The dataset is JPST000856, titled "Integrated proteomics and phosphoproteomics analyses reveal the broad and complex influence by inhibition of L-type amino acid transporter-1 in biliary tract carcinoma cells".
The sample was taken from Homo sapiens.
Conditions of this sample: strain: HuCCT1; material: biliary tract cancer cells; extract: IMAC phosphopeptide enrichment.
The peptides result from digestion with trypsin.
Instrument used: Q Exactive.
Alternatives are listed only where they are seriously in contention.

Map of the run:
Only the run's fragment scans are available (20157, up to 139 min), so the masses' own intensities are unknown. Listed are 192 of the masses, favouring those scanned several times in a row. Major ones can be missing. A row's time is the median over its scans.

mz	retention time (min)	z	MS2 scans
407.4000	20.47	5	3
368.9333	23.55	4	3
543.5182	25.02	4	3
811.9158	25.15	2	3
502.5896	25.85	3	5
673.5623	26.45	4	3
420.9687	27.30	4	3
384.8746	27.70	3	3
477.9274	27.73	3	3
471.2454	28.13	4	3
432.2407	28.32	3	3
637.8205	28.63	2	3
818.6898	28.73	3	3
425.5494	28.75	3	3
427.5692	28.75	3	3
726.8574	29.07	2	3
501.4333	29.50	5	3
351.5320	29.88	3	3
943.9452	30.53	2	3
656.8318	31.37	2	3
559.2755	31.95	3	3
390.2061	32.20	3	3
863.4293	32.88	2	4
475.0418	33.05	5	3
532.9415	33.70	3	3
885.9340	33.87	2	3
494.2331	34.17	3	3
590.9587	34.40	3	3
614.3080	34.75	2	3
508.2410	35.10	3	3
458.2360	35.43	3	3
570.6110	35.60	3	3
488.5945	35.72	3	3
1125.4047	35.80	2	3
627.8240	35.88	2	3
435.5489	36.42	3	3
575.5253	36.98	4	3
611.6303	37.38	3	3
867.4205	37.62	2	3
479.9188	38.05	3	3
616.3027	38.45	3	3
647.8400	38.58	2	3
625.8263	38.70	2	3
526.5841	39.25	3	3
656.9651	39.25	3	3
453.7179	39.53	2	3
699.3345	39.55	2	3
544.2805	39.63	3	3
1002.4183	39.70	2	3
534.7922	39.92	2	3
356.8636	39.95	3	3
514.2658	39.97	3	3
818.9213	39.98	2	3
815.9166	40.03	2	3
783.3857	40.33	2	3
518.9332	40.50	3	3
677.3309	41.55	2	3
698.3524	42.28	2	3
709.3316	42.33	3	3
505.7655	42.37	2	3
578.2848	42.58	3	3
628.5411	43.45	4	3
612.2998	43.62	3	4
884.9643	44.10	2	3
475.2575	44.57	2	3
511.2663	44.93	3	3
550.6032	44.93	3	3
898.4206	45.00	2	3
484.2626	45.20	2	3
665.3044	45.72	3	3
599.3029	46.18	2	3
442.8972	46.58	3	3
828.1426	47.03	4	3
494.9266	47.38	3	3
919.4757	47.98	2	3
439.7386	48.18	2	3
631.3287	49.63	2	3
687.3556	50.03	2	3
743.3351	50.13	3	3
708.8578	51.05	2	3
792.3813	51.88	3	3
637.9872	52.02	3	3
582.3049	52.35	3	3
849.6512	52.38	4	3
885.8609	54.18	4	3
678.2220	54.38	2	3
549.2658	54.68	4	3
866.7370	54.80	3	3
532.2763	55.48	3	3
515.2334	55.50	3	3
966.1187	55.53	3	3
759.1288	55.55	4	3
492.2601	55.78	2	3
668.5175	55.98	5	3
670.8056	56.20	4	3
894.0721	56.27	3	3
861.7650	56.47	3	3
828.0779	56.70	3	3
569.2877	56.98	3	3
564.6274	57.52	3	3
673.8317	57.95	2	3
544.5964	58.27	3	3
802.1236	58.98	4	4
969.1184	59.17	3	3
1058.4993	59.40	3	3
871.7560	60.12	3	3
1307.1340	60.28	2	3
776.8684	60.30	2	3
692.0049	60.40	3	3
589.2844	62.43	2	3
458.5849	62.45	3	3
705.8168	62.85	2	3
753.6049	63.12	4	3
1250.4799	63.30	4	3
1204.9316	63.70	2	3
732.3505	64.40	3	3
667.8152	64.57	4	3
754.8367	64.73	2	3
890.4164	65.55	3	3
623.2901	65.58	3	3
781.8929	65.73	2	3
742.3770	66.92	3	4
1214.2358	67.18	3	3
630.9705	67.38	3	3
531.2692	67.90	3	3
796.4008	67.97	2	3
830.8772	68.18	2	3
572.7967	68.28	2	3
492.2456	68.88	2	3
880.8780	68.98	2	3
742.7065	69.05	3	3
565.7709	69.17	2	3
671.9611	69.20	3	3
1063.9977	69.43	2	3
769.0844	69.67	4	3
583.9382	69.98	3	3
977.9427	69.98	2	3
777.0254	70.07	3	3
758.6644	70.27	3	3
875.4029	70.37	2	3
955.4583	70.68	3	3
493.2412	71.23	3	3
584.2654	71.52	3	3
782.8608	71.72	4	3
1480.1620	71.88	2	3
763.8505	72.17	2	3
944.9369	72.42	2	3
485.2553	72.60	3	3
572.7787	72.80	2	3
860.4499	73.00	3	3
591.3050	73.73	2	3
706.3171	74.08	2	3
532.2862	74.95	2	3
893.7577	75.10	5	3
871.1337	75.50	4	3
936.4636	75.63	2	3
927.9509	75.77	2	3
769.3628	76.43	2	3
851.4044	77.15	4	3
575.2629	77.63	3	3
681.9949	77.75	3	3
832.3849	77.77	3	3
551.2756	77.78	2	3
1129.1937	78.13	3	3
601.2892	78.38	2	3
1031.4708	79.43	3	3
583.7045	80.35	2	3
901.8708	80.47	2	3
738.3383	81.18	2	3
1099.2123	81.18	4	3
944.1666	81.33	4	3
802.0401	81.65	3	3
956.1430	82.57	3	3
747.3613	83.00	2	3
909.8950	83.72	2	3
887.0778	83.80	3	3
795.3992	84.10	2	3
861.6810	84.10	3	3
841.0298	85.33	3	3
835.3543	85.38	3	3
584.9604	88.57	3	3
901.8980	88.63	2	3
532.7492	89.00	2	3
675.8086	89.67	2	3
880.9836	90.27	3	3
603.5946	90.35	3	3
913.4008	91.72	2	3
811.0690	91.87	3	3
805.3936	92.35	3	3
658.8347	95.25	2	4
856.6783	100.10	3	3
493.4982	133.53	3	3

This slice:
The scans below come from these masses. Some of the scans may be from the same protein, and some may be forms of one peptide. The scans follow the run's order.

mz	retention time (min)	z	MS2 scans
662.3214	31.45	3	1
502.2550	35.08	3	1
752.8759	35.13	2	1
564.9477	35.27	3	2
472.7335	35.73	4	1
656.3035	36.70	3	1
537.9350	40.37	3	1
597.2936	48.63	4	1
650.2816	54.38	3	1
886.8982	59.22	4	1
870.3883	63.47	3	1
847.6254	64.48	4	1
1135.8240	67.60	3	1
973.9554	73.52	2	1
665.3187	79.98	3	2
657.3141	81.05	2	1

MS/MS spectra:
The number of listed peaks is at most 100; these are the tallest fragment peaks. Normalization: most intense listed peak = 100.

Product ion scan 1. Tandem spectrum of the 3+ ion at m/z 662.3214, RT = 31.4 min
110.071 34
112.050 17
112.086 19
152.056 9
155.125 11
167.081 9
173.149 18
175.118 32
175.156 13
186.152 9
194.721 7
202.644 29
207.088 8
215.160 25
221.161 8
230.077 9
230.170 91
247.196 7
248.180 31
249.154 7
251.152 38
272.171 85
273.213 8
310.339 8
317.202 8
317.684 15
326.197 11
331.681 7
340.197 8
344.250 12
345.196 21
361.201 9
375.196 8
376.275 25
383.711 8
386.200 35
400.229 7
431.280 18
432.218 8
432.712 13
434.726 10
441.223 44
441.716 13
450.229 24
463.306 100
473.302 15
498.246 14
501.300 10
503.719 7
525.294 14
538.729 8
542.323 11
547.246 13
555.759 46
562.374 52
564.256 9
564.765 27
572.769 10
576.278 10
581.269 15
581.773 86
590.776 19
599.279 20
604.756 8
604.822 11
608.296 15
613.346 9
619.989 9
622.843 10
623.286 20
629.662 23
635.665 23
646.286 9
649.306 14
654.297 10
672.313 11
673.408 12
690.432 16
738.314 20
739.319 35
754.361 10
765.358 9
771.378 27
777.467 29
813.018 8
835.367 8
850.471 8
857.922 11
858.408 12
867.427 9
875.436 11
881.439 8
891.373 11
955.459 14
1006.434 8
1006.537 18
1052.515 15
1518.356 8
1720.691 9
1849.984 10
Identified fragments:
| m/z | ion |
|---|---|
| 376.275 | y1 +K(+229.16) |
| 463.306 | y2 +S |
| 562.374 | y3 +V |
| 690.432 | y4 +Q |
| 777.467 | y5 +S |
| 1006.537 | y7 +ND |
| 317.202 | b1 +(+229.16)-S |
| 473.302 | b2 +R |
| 673.408 | y4-NH3 |
| 542.323 | b3-H3PO4 |
| 340.197 | b4-H3PO4++ |
| 383.711 | b5-H3PO4++ |
| 881.439 | b6-H3PO4 |
| 441.223 | b6-H3PO4++ |
| 498.246 | b7-H3PO4++ |
| 555.759 | b8-H3PO4++ |
| 599.279 | b9-H3PO4++ |
| 629.662 | precursor-H3PO4+++ |
| 110.071 | immonium H |
| 112.086 | immonium R-NH3 |
| 230.170 | intact tag |
Best candidate: (+229.16)-SRS(+79.97)HSDNDSQVSK(+229.16)
Probability correct: 0.90
Other candidates: (+229.16)-SRSHS(+79.97)DNDSQVSK(+229.16) - 0.05
Localization is not certain.

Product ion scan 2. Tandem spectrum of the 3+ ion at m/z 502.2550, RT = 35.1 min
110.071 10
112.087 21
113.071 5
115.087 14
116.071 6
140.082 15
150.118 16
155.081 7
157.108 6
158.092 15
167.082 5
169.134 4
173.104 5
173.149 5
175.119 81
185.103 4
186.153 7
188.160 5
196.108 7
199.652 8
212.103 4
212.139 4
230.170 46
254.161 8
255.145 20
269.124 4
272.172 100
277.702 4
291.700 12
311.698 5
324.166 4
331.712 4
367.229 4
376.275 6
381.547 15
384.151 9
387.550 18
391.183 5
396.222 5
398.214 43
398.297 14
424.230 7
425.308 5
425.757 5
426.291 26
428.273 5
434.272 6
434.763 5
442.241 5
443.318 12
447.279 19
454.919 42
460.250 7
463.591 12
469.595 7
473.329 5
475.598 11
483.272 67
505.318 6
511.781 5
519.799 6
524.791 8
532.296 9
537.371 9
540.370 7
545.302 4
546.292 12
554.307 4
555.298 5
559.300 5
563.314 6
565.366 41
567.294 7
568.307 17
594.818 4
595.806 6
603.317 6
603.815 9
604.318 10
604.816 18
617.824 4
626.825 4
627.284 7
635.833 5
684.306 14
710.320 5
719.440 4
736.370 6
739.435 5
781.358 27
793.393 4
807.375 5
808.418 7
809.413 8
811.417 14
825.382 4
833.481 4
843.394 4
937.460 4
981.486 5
Identified fragments:
| m/z | ion |
|---|---|
| 175.119 | y1 +R |
| 272.172 | y2 +P |
| 426.291 | b2 +(+229.16)-PV |
| 291.700 | b3++ +R |
| 425.757 | b7++ |
| 483.272 | b8++ +D |
| 157.108 | y1-H2O |
| 158.092 | y1-NH3 |
| 254.161 | y2-H2O |
| 255.145 | y2-NH3 |
| 442.241 | y4-H3PO4 |
| 825.382 | y9-H3PO4 |
| 981.486 | y10-H3PO4 |
| 565.366 | b3-NH3 |
| 331.712 | b4-NH3++ |
| 719.440 | b5-NH3 |
| 833.481 | b7-NH3 |
| 524.791 | b9-H2O++ |
| 568.307 | b10-H3PO4++ |
| 398.297 | a2 |
| 469.595 | precursor-H3PO4+++ |
| 212.103 | PGG internal |
| 269.124 | PGGG internal |
| 384.151 | PGGGD internal |
| 112.087 | immonium R-NH3 |
| 230.170 | intact tag |
Best candidate: (+229.16)-PVRPGGGDTS(+79.97)PR
Probability correct: 0.90
Other candidates: (+229.16)-PVRPGGGDT(+79.97)SPR - 0.10
Localization is not certain.

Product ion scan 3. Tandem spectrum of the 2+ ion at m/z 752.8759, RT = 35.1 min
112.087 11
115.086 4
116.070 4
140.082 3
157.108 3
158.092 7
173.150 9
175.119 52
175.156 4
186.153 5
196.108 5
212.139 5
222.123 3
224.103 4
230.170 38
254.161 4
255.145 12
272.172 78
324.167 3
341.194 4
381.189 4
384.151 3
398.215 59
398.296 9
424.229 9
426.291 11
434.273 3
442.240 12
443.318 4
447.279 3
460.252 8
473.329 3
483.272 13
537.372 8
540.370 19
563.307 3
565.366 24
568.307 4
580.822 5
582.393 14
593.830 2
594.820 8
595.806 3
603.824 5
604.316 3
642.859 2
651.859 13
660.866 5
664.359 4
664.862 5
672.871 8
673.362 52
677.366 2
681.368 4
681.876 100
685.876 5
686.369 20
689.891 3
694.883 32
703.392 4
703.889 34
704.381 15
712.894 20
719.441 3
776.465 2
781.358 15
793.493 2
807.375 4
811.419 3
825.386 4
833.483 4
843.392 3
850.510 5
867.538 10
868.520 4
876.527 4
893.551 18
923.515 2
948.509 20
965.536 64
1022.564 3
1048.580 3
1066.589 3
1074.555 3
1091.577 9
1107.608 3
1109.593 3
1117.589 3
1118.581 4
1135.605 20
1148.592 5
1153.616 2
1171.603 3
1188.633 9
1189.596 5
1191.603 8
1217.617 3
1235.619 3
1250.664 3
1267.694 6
The same neutral mass as scan 2, in a different charge state and at about the same time. The peaks in common include scan 2's b2, b8++, y1 and y2.
Identified fragments:
| m/z | ion |
|---|---|
| 175.119 | y1 +R |
| 272.172 | y2 +P |
| 426.291 | b2 +(+229.16)-PV |
| 582.393 | b3 +R |
| 793.493 | b6 +PGG |
| 850.510 | b7 +G |
| 965.536 | b8 +D |
| 483.272 | b8++ |
| 1066.589 | b9 +T |
| 157.108 | y1-H2O |
| 158.092 | y1-NH3 |
| 254.161 | y2-H2O |
| 255.145 | y2-NH3 |
| 341.194 | y3-H3PO4 |
| 442.240 | y4-H3PO4 |
| 825.386 | y9-H3PO4 |
| 565.366 | b3-NH3 |
| 719.441 | b5-NH3 |
| 776.465 | b6-NH3 |
| 833.483 | b7-NH3 |
| 948.509 | b8-NH3 |
| 1048.580 | b9-H2O |
| 1135.605 | b10-H3PO4 |
| 568.307 | b10-H3PO4++ |
| 398.296 | a2 |
| 703.889 | precursor-H3PO4++ |
| 384.151 | PGGGD internal |
| 112.087 | immonium R-NH3 |
| 230.170 | intact tag |
Best candidate: (+229.16)-PVRPGGGDTS(+79.97)PR
Probability correct: 0.99
Other candidates: -

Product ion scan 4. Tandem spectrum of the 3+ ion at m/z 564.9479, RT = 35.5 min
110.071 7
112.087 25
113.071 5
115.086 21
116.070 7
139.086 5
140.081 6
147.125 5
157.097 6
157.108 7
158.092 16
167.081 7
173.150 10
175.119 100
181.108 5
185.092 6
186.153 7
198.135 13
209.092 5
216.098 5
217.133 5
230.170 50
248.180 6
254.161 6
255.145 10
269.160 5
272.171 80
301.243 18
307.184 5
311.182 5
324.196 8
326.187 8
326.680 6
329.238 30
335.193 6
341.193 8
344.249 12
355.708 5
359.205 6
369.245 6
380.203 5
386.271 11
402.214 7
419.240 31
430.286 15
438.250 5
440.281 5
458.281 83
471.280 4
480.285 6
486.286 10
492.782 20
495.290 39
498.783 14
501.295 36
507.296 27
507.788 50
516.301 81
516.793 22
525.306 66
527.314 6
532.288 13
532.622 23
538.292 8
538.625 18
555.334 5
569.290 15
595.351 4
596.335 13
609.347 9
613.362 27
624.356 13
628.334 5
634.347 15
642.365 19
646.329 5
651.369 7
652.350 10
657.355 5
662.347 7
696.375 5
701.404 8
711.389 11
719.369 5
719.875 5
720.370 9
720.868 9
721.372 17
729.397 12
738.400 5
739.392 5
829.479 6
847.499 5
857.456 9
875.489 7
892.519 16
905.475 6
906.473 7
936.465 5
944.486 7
Identified fragments:
| m/z | ion |
|---|---|
| 175.119 | y1 +R |
| 272.171 | y2 +P |
| 329.238 | b1 +(+229.16)-V |
| 458.281 | b2 +E |
| 555.334 | b3 +P |
| 642.365 | b4 +S |
| 729.397 | b5 +S |
| 857.456 | b6 +Q |
| 944.486 | b7 +S |
| 157.108 | y1-H2O |
| 158.092 | y1-NH3 |
| 254.161 | y2-H2O |
| 255.145 | y2-NH3 |
| 341.193 | y3-H3PO4 |
| 651.369 | y6-H3PO4 |
| 326.187 | y6-H3PO4++ |
| 738.400 | y7-H3PO4 |
| 569.290 | y11-H3PO4++ |
| 624.356 | b4-H2O |
| 711.389 | b5-H2O |
| 662.347 | b11-H3PO4++ |
| 301.243 | a1 |
| 430.286 | a2 |
| 701.404 | a5 |
| 532.288 | precursor-H3PO4+++ |
| 311.182 | PGR internal |
| 112.087 | immonium R-NH3 |
| 230.170 | intact tag |
| 532.622 | precursor-H3PO4+++ iso1 |
Best candidate: (+229.16)-VEPSSQSPGRS(+79.97)PR
Probability correct: 0.70
Other candidates: (+229.16)-VEPSSQS(+79.97)PGRSPR - 0.25
Localization is not certain.

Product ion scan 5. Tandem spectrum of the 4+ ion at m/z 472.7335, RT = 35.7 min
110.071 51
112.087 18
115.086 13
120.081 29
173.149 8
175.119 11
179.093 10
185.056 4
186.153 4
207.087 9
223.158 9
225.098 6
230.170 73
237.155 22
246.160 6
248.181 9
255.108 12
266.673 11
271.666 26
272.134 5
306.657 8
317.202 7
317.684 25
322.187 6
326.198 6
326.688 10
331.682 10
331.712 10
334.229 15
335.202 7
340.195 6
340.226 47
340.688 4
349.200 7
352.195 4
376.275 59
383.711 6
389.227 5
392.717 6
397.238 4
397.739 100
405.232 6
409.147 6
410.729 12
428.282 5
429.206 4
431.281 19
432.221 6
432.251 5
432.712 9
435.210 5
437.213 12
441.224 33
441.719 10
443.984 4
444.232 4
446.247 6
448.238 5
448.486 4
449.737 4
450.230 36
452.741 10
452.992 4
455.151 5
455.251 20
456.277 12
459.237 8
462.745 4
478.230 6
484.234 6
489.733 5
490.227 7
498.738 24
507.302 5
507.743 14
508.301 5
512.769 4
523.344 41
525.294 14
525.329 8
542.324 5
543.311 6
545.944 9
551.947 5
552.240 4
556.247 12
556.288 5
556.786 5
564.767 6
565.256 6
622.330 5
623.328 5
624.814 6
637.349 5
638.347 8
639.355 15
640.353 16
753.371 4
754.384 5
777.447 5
Identified fragments:
| m/z | ion |
|---|---|
| 376.275 | y1 +K(+229.16) |
| 523.344 | y2 +F |
| 340.226 | y3++ +R |
| 397.739 | y4++ +D |
| 455.251 | y5++ +N(+0.98) |
| 512.769 | y6++ +D |
| 317.202 | b1 +(+229.16)-S |
| 237.155 | b2++ +R |
| 349.200 | b4++ +SH |
| 331.712 | y3-NH3++ |
| 777.447 | y4-NH3 |
| 389.227 | y4-NH3++ |
| 446.247 | y5-H2O++ |
| 456.277 | b2-NH3 |
| 542.324 | b3-H2O |
| 543.311 | b3-NH3 |
| 271.666 | b3-H2O++ |
| 340.195 | b4-H2O++ |
| 340.688 | b4-NH3++ |
| 383.711 | b5-H3PO4++ |
| 441.224 | b6-H3PO4++ |
| 498.738 | b7-H3PO4++ |
| 556.247 | b8-H3PO4++ |
| 448.238 | precursor-H3PO4++++ |
| 207.087 | SH-H2O internal |
| 225.098 | SH internal |
| 272.134 | DR internal |
| 110.071 | immonium H |
| 112.087 | immonium R-NH3 |
| 120.081 | immonium F |
| 230.170 | intact tag |
| 448.486 | precursor-H3PO4++++ iso1 |
Best candidate: (+229.16)-SRSHS(+79.97)DN(+0.98)DRFK(+229.16)
Probability correct: 0.90
Other candidates: -

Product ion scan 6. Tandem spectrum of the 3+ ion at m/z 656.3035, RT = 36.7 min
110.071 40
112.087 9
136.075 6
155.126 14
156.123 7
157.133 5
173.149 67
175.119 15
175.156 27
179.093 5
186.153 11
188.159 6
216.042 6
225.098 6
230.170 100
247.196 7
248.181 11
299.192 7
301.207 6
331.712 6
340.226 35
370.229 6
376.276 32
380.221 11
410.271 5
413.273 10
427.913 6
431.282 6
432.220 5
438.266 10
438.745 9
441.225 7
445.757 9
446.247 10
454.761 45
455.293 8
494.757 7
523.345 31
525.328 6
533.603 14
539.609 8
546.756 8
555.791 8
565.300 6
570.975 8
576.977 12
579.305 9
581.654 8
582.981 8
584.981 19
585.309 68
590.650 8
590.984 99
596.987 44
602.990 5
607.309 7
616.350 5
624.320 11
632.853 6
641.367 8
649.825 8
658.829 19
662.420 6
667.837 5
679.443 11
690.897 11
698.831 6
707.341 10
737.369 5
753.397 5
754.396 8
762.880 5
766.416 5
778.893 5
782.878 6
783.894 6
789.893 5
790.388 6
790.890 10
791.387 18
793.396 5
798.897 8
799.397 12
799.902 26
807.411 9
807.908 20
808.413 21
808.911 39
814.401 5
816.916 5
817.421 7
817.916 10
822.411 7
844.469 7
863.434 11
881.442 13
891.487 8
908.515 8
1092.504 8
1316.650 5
Against scan 5, the neutral mass is about 78.98 Da heavier. Recurring here: that scan's y1, y2 and y3++.
Identified fragments:
| m/z | ion |
|---|---|
| 376.276 | y1 +K(+229.16) |
| 523.345 | y2 +F |
| 679.443 | y3 +R |
| 340.226 | y3++ |
| 908.515 | y5 +ND |
| 454.761 | y5++ |
| 555.791 | y7++ +SD |
| 624.320 | y8++ +H |
| 662.420 | y3-NH3 |
| 331.712 | y3-NH3++ |
| 891.487 | y5-NH3 |
| 445.757 | y5-H2O++ |
| 446.247 | y5-NH3++ |
| 1316.650 | y9-H3PO4 |
| 658.829 | y9-H3PO4++ |
| 455.293 | b2-H3PO4 |
| 110.071 | immonium H |
| 112.087 | immonium R-NH3 |
| 230.170 | intact tag |
Best candidate: (+229.16)-S(+79.97)RS(+79.97)HSDNDRFK(+229.16)
Probability correct: 0.90
Other candidates: (+229.16)-S(+79.97)RSHS(+79.97)DNDRFK(+229.16) - 0.05
Localization is not certain.

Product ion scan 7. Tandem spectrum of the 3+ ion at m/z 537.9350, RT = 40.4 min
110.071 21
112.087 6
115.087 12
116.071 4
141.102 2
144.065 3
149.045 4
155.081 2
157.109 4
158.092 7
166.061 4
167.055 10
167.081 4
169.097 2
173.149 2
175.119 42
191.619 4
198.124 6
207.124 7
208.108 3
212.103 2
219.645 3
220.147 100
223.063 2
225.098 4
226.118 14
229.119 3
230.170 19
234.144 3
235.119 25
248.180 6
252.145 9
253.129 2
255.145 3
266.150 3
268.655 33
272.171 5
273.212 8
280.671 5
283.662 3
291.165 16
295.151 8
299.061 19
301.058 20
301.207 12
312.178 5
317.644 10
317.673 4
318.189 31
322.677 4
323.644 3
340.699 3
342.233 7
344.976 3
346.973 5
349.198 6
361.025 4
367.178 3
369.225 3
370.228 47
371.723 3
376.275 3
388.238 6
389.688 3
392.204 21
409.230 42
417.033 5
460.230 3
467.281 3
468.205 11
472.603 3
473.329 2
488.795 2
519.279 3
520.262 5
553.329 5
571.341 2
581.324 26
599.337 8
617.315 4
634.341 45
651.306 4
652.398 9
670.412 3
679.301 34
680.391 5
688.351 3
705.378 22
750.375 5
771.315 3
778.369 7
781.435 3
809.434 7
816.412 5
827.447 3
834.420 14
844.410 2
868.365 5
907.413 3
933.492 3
Identified fragments:
| m/z | ion |
|---|---|
| 175.119 | y1 +R |
| 312.178 | y2 +H |
| 409.230 | y3 +P |
| 634.341 | y5 +PQ |
| 317.673 | y5++ |
| 705.378 | y6 +A |
| 834.420 | y7 +E |
| 933.492 | y8 +V |
| 301.207 | b1 +(+229.16)-A |
| 468.205 | b2 +S(+79.97) |
| 679.301 | b4 +PN |
| 778.369 | b5 +V |
| 907.413 | b6 +E |
| 157.109 | y1-H2O |
| 158.092 | y1-NH3 |
| 295.151 | y2-NH3 |
| 392.204 | y3-NH3 |
| 519.279 | y4-H2O |
| 520.262 | y4-NH3 |
| 617.315 | y5-NH3 |
| 688.351 | y6-NH3 |
| 816.412 | y7-H2O |
| 370.228 | b2-H3PO4 |
| 467.281 | b3-H3PO4 |
| 581.324 | b4-H3PO4 |
| 680.391 | b5-H3PO4 |
| 809.434 | b6-H3PO4 |
| 273.212 | a1 |
| 651.306 | a4 |
| 750.375 | a5 |
| 141.102 | AP-CO internal |
| 169.097 | AP internal |
| 198.124 | PQ-CO internal |
| 207.124 | PH-CO internal |
| 212.103 | PN internal |
| 226.118 | PQ internal |
| 229.119 | VE internal |
| 235.119 | PH internal |
| 460.230 | PQPH internal |
| 110.071 | immonium H |
| 112.087 | immonium R-NH3 |
| 230.170 | intact tag |
Best candidate: (+229.16)-AS(+79.97)PNVEAPQPHR
Probability correct: 0.99
Other candidates: -

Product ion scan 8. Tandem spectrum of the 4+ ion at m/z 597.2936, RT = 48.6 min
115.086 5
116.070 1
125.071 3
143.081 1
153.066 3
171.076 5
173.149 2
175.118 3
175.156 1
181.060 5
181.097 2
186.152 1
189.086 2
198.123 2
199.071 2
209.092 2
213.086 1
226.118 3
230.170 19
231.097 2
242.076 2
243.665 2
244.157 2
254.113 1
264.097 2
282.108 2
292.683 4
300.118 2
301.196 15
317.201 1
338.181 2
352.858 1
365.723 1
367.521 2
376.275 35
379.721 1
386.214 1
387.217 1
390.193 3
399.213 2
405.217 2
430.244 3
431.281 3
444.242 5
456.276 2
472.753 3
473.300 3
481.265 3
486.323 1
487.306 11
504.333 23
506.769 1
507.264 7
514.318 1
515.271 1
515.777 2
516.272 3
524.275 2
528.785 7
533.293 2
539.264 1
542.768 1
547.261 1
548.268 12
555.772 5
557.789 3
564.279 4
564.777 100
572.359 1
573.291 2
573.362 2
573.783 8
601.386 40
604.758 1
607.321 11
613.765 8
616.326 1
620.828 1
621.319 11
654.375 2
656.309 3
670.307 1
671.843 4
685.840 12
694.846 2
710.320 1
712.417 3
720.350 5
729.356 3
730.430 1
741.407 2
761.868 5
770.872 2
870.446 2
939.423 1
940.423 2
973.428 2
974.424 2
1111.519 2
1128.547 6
Identified fragments:
| m/z | ion |
|---|---|
| 376.275 | y1 +K(+229.16) |
| 504.333 | y2 +Q |
| 601.386 | y3 +P |
| 301.196 | y3++ |
| 730.430 | y4 +E |
| 524.275 | y7++ +EST |
| 317.201 | b1 +(+229.16)-S |
| 473.300 | b2 +R |
| 379.721 | b5++ +PTS |
| 444.242 | b6++ +E |
| 472.753 | b7++ +G |
| 613.765 | b9++ +S(+79.97)D |
| 670.307 | b10++ +I |
| 486.323 | y2-H2O |
| 487.306 | y2-NH3 |
| 244.157 | y2-NH3++ |
| 292.683 | y3-NH3++ |
| 712.417 | y4-H2O |
| 515.271 | y7-H2O++ |
| 456.276 | b2-NH3 |
| 654.375 | b4-NH3 |
| 741.407 | b5-NH3 |
| 870.446 | b6-NH3 |
| 507.264 | b8-H3PO4++ |
| 1128.547 | b9-H3PO4 |
| 564.777 | b9-H3PO4++ |
| 604.758 | b9-H2O++ |
| 621.319 | b10-H3PO4++ |
| 685.840 | b11-H3PO4++ |
| 729.356 | b12-H3PO4++ |
| 171.076 | TS-H2O internal |
| 189.086 | TS internal |
| 198.123 | PQ-CO internal |
| 213.086 | TE-H2O internal |
| 226.118 | PQ internal |
| 231.097 | TE internal |
| 230.170 | intact tag |
Best candidate: (+229.16)-SRPTSEGS(+79.97)DIESTEPQK(+229.16)
Probability correct: 0.99
Other candidates: -

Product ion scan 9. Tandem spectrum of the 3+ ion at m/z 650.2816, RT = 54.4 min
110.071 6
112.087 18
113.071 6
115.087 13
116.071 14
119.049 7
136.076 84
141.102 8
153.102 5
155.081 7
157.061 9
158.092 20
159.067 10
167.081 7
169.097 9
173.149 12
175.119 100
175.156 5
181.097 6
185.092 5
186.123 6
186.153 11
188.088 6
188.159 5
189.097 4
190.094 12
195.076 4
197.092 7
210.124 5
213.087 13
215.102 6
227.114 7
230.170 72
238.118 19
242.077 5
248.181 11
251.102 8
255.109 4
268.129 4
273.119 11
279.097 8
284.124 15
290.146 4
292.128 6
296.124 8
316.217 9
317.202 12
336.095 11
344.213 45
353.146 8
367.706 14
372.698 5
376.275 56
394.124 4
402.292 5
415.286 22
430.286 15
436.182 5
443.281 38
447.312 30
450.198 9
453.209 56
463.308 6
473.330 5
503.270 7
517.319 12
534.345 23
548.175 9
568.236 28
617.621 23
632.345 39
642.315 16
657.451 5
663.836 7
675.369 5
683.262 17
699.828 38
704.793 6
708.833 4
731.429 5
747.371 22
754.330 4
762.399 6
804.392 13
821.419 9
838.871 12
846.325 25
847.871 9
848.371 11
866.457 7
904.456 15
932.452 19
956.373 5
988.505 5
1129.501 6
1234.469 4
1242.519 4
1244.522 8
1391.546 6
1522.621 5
Identified fragments:
| m/z | ion |
|---|---|
| 175.119 | y1 +R |
| 290.146 | y2 +D |
| 453.209 | y3 +Y |
| 568.236 | y4 +D |
| 683.262 | y5 +D |
| 846.325 | y6 +Y |
| 344.213 | b1 +(+229.16)-N |
| 443.281 | b2 +V |
| 158.092 | y1-NH3 |
| 273.119 | y2-NH3 |
| 436.182 | y3-NH3 |
| 704.793 | y11-H3PO4++ |
| 754.330 | y12-H3PO4++ |
| 675.369 | b4-H3PO4 |
| 762.399 | b5-H3PO4 |
| 503.270 | b7-H3PO4++ |
| 642.315 | b9-H3PO4++ |
| 699.828 | b10-H3PO4++ |
| 838.871 | b12-H3PO4++ |
| 316.217 | a1 |
| 415.286 | a2 |
| 617.621 | precursor-H3PO4+++ |
| 251.102 | YD-CO internal |
| 279.097 | YD internal |
| 394.124 | YDD internal |
| 112.087 | immonium R-NH3 |
| 136.076 | immonium Y |
| 230.170 | intact tag |
Best candidate: (+229.16)-NVYS(+79.97)SSRYDDYDR
Probability correct: 0.60
Other candidates: (+229.16)-NVYSS(+79.97)SRYDDYDR - 0.20; (+229.16)-NVYSSS(+79.97)RYDDYDR - 0.20
Localization is not certain.

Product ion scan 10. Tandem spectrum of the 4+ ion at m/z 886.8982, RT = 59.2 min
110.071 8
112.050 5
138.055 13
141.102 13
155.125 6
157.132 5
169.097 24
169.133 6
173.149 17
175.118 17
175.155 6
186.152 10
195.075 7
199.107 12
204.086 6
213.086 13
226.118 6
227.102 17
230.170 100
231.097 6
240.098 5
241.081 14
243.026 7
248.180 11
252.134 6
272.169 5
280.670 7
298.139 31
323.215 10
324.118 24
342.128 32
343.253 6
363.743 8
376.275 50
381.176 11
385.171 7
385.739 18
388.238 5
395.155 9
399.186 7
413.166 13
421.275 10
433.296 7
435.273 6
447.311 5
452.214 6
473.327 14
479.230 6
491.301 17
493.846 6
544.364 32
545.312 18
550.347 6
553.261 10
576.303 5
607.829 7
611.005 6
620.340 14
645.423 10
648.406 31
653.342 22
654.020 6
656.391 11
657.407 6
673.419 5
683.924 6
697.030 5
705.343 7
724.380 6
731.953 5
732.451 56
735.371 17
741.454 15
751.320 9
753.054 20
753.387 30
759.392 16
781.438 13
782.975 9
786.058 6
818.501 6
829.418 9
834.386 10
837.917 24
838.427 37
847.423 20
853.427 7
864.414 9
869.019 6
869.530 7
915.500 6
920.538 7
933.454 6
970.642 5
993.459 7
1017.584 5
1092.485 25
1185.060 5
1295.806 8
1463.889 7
Identified fragments:
| m/z | ion |
|---|---|
| 376.275 | y1 +K(+229.16) |
| 491.301 | y2 +D |
| 620.340 | y3 +E |
| 735.371 | y4 +D |
| 864.414 | y5 +E |
| 993.459 | y6 +E |
| 280.670 | b3++ +(+229.16)-RSS |
| 673.419 | b4 +L |
| 385.739 | b5++ +P |
| 869.530 | b6 +V |
| 435.273 | b6++ |
| 607.829 | b9++ +TED |
| 915.500 | b12++ +EK(+229.16)E |
| 656.391 | b4-NH3 |
| 645.423 | a4 |
| 230.170 | intact tag |
Best candidate: (+229.16)-RSSLPVTEDEK(+229.16)EEES(+79.97)S(+79.97)EEEDEDK(+229.16) selected as M+1
Probability correct: 0.90
Other candidates: -

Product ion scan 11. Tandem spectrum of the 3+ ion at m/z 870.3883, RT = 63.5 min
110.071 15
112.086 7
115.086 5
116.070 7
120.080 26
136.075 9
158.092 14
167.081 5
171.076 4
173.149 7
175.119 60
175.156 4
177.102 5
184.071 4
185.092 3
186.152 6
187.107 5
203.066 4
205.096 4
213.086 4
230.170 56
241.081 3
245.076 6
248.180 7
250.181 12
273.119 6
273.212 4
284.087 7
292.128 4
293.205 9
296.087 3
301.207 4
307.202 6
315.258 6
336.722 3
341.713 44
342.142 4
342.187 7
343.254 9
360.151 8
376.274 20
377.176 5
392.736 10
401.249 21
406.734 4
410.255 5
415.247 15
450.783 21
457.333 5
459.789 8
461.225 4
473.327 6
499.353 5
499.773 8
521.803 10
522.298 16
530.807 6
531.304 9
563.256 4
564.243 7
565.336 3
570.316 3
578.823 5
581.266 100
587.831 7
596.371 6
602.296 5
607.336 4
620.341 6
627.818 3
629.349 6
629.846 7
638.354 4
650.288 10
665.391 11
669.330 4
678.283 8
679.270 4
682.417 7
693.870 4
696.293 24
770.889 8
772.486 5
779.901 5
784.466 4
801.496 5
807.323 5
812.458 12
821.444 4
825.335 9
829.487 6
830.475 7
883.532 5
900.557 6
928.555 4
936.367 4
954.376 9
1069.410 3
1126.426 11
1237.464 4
Identified fragments:
| m/z | ion |
|---|---|
| 175.119 | y1 +R |
| 377.176 | y3 +SD |
| 581.266 | y5 +GF |
| 696.293 | y6 +N(+0.98) |
| 825.335 | y7 +E |
| 954.376 | y8 +E |
| 1069.410 | y9 +D |
| 1126.426 | y10 +G |
| 343.254 | b1 +(+229.16)-I |
| 499.353 | b2 +R |
| 250.181 | b2++ |
| 307.202 | b3++ +N |
| 530.807 | b7++ |
| 587.831 | b8++ +N |
| 158.092 | y1-NH3 |
| 273.119 | y2-NH3 |
| 360.151 | y3-NH3 |
| 563.256 | y5-H2O |
| 564.243 | y5-NH3 |
| 678.283 | y6-H2O |
| 679.270 | y6-NH3 |
| 807.323 | y7-H2O |
| 936.367 | y8-H2O |
| 1237.464 | y11-NH3 |
| 596.371 | b3-NH3 |
| 682.417 | b4-H2O |
| 341.713 | b4-H2O++ |
| 829.487 | b5-H2O |
| 830.475 | b5-NH3 |
| 415.247 | b5-H2O++ |
| 928.555 | b6-H2O |
| 521.803 | b7-H2O++ |
| 522.298 | b7-NH3++ |
| 578.823 | b8-H2O++ |
| 629.349 | b9-H3PO4++ |
| 669.330 | b9-H2O++ |
| 315.258 | a1 |
| 177.102 | GF-CO internal |
| 203.066 | SD internal |
| 205.096 | GF internal |
| 245.076 | DE internal |
| 292.128 | GFS internal |
| 112.086 | immonium R-NH3 |
| 120.080 | immonium F |
| 230.170 | intact tag |
| 629.846 | b9-H3PO4++ iso1 |
Best candidate: (+229.16)-IRNSFVNNT(+79.97)QGDEEN(+0.98)GFSDR
Probability correct: 0.90
Other candidates: -

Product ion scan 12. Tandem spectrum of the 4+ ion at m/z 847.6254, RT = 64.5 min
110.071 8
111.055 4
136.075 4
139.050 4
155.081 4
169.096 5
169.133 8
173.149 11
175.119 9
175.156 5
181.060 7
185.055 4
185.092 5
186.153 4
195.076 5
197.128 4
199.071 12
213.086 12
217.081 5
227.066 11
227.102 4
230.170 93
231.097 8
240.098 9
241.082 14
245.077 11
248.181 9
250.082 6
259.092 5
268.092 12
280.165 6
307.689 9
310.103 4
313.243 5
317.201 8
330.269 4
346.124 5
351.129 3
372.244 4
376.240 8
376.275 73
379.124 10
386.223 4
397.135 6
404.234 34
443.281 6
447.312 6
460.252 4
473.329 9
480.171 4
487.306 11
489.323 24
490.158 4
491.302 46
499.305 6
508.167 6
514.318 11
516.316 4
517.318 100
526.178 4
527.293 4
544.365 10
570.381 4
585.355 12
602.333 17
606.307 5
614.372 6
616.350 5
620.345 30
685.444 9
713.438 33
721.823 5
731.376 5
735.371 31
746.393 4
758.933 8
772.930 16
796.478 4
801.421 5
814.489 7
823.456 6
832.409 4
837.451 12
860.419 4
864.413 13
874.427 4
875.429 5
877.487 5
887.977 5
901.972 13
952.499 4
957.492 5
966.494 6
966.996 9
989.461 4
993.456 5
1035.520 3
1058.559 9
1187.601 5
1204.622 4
Identified fragments:
| m/z | ion |
|---|---|
| 376.275 | y1 +K(+229.16) |
| 491.302 | y2 +D |
| 620.345 | y3 +E |
| 735.371 | y4 +D |
| 864.413 | y5 +E |
| 993.456 | y6 +E |
| 317.201 | b1 +(+229.16)-S |
| 404.234 | b2 +S |
| 517.318 | b3 +L |
| 614.372 | b4 +P |
| 713.438 | b5 +V |
| 814.489 | b6 +T |
| 1058.559 | b8 +ED |
| 1187.601 | b9 +E |
| 772.930 | b10++ +K(+229.16) |
| 837.451 | b11++ +E |
| 901.972 | b12++ +E |
| 966.494 | b13++ +E |
| 602.333 | y3-H2O |
| 386.223 | b2-H2O |
| 499.305 | b3-H2O |
| 796.478 | b6-H2O |
| 957.492 | b13-H2O++ |
| 376.240 | a2 |
| 489.323 | a3 |
| 685.444 | a5 |
| 169.133 | PV-CO internal |
| 197.128 | PV internal |
| 213.086 | TE-H2O internal |
| 217.081 | ED-CO internal |
| 227.066 | ED-H2O internal |
| 231.097 | TE internal |
| 241.082 | EE-H2O internal |
| 245.077 | ED internal |
| 259.092 | EE internal |
| 346.124 | TED internal |
| 487.306 | EK(+229.16) internal |
| 616.350 | EK(+229.16)E internal |
| 731.376 | EDEK(+229.16) internal |
| 230.170 | intact tag |
| 966.996 | b13++ iso1 |
Best candidate: (+229.16)-SSLPVTEDEK(+229.16)EEES(+79.97)S(+79.97)EEEDEDK(+229.16)
Probability correct: 0.99
Other candidates: -

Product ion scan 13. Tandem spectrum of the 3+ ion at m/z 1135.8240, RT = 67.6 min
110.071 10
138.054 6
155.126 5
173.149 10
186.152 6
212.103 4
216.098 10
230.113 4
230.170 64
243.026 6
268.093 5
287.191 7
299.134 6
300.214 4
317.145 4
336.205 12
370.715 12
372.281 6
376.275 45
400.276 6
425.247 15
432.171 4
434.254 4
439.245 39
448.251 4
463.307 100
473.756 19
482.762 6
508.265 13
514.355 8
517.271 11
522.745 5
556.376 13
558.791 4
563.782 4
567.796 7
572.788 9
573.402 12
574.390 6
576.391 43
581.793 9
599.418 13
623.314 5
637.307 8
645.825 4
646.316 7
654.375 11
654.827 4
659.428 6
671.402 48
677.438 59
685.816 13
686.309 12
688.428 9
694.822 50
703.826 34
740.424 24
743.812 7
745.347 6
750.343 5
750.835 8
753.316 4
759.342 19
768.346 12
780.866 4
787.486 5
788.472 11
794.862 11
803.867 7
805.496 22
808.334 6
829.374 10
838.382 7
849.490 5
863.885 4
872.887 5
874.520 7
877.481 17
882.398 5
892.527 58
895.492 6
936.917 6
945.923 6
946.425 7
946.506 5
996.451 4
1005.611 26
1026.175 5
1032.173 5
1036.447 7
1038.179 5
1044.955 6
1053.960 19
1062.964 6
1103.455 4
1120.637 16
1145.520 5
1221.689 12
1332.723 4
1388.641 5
Identified fragments: -
Best candidate: unassigned

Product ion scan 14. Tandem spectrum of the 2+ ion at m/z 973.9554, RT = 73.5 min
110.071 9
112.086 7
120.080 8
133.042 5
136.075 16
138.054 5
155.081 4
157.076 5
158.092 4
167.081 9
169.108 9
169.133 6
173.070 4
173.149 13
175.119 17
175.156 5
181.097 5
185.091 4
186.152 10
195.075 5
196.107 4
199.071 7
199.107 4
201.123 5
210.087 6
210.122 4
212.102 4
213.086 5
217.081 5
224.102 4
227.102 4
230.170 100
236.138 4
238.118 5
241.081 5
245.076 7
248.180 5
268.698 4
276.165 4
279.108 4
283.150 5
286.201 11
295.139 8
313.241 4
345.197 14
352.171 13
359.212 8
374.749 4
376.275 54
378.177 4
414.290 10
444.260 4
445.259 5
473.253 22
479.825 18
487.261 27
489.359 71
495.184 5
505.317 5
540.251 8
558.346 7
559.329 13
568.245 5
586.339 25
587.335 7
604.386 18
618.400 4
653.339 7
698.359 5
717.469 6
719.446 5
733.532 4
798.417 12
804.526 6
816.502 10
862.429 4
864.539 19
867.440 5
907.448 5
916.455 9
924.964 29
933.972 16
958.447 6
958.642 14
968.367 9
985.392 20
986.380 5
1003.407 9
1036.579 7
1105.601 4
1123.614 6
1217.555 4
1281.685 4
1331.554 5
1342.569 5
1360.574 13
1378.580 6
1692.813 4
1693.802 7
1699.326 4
Identified fragments: -
Best candidate: none found

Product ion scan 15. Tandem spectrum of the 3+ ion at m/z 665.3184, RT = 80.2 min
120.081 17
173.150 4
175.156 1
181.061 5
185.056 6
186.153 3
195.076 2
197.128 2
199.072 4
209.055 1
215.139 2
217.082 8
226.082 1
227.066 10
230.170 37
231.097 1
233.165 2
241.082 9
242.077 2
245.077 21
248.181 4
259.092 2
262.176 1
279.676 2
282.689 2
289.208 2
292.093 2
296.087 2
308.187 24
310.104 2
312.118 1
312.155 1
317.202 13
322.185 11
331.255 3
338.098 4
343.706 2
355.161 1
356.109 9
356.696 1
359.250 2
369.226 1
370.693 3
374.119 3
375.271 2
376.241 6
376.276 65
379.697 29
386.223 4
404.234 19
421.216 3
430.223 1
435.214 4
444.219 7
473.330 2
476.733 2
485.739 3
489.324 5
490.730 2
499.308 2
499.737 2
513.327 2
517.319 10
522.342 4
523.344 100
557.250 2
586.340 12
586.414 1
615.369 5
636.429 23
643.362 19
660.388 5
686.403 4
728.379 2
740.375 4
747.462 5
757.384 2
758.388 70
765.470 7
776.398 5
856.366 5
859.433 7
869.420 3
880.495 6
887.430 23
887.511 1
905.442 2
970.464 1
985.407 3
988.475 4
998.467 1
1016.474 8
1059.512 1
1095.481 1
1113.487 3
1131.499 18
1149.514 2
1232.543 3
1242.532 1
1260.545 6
Identified fragments:
| m/z | ion |
|---|---|
| 376.276 | y1 +K(+229.16) |
| 523.344 | y2 +F |
| 262.176 | y2++ |
| 636.429 | y3 +L |
| 765.470 | y4 +E |
| 880.495 | y5 +D |
| 317.202 | b1 +(+229.16)-S |
| 404.234 | b2 +S |
| 517.319 | b3 +L |
| 856.366 | b6 +S(+79.97)GD |
| 985.407 | b7 +E |
| 359.250 | y1-NH3 |
| 747.462 | y4-H2O |
| 386.223 | b2-H2O |
| 499.308 | b3-H2O |
| 586.340 | b4-H3PO4 |
| 643.362 | b5-H3PO4 |
| 758.388 | b6-H3PO4 |
| 887.430 | b7-H3PO4 |
| 1016.474 | b8-H3PO4 |
| 1131.499 | b9-H3PO4 |
| 1260.545 | b10-H3PO4 |
| 289.208 | a1 |
| 376.241 | a2 |
| 489.324 | a3 |
| 217.082 | DE-CO internal |
| 227.066 | DE-H2O internal |
| 231.097 | EE-CO internal |
| 241.082 | EE-H2O internal |
| 245.077 | DE internal |
| 259.092 | EE internal |
| 356.109 | DEE-H2O internal |
| 374.119 | DEE internal |
| 120.081 | immonium F |
| 230.170 | intact tag |
Best candidate: (+229.16)-SSLS(+79.97)GDEEDELFK(+229.16)
Probability correct: 0.99
Other candidates: -

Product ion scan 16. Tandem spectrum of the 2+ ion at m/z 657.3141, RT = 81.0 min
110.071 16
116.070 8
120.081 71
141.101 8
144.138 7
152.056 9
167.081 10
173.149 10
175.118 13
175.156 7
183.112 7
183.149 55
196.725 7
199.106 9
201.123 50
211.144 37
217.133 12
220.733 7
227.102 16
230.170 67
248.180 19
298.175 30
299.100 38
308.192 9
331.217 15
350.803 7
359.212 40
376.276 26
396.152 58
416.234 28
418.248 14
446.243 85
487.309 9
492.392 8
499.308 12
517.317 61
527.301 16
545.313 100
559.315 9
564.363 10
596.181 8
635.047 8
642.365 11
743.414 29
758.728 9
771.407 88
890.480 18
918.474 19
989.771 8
Identified fragments:
| m/z | ion |
|---|---|
| 299.100 | y2 +LS(+79.97) |
| 396.152 | y3 +P |
| 359.212 | b1 +(+229.16)-E |
| 446.243 | b2 +S |
| 545.313 | b3 +V |
| 642.365 | b4 +P |
| 771.407 | b5 +E |
| 918.474 | b6 +F |
| 201.123 | y2-H3PO4 |
| 298.175 | y3-H3PO4 |
| 527.301 | b3-H2O |
| 331.217 | a1 |
| 418.248 | a2 |
| 517.317 | a3 |
| 743.414 | a5 |
| 890.480 | a6 |
| 183.149 | PL-CO internal |
| 199.106 | PE-CO internal |
| 211.144 | PL internal |
| 227.102 | PE internal |
| 120.081 | immonium F |
| 230.170 | intact tag |
Best candidate: (+229.16)-ESVPEFPLS(+79.97)
Probability correct: 0.99
Other candidates: -

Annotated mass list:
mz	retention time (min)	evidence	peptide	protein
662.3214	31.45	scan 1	(+229.16)-SRS(+79.97)HSDNDSQVSK(+229.16) (site uncertain)	a variant or close relative of SRSF10
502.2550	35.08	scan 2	(+229.16)-PVRPGGGDTS(+79.97)PR (site uncertain)	PRRC2B
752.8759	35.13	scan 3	(+229.16)-PVRPGGGDTS(+79.97)PR	PRRC2B
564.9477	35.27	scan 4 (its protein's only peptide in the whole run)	(+229.16)-VEPSSQSPGRS(+79.97)PR (site uncertain)	ERC1 (rests on one peptide)
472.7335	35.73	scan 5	(+229.16)-SRSHS(+79.97)DN(+0.98)DRFK(+229.16)	SRSF10
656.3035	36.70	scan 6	(+229.16)-S(+79.97)RS(+79.97)HSDNDRFK(+229.16) (site uncertain)	SRSF10
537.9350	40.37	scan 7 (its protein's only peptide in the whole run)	(+229.16)-AS(+79.97)PNVEAPQPHR	LRBA (rests on one peptide)
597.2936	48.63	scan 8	(+229.16)-SRPTSEGS(+79.97)DIESTEPQK(+229.16)	LARP7
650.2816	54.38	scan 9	(+229.16)-NVYS(+79.97)SSRYDDYDR (site uncertain)	SRSF10
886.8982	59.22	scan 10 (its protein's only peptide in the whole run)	(+229.16)-RSSLPVTEDEK(+229.16)EEES(+79.97)S(+79.97)EEEDEDK(+229.16) selected as M+1	ARID4A (rests on one peptide)
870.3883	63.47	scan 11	(+229.16)-IRNSFVNNT(+79.97)QGDEEN(+0.98)GFSDR	ARHGAP5
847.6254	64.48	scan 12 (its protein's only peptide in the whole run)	(+229.16)-SSLPVTEDEK(+229.16)EEES(+79.97)S(+79.97)EEEDEDK(+229.16)	ARID4A (rests on one peptide)
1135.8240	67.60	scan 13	unknown	-
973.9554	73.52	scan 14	unknown	-
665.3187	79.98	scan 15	(+229.16)-SSLS(+79.97)GDEEDELFK(+229.16)	FKBP15
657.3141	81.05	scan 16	(+229.16)-ESVPEFPLS(+79.97)	STMN1

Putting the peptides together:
- Scans 1, 5, 6 and 9: 3 peptides of Serine/arginine-rich splicing factor 10 (SRSF10, O75494) or of its close relatives.
- Scans 10 and 12: 2 peptides of AT-rich interactive domain-containing protein 4A (ARID4A, P29374). These scans cover residues 145-167 of its 1257 residues.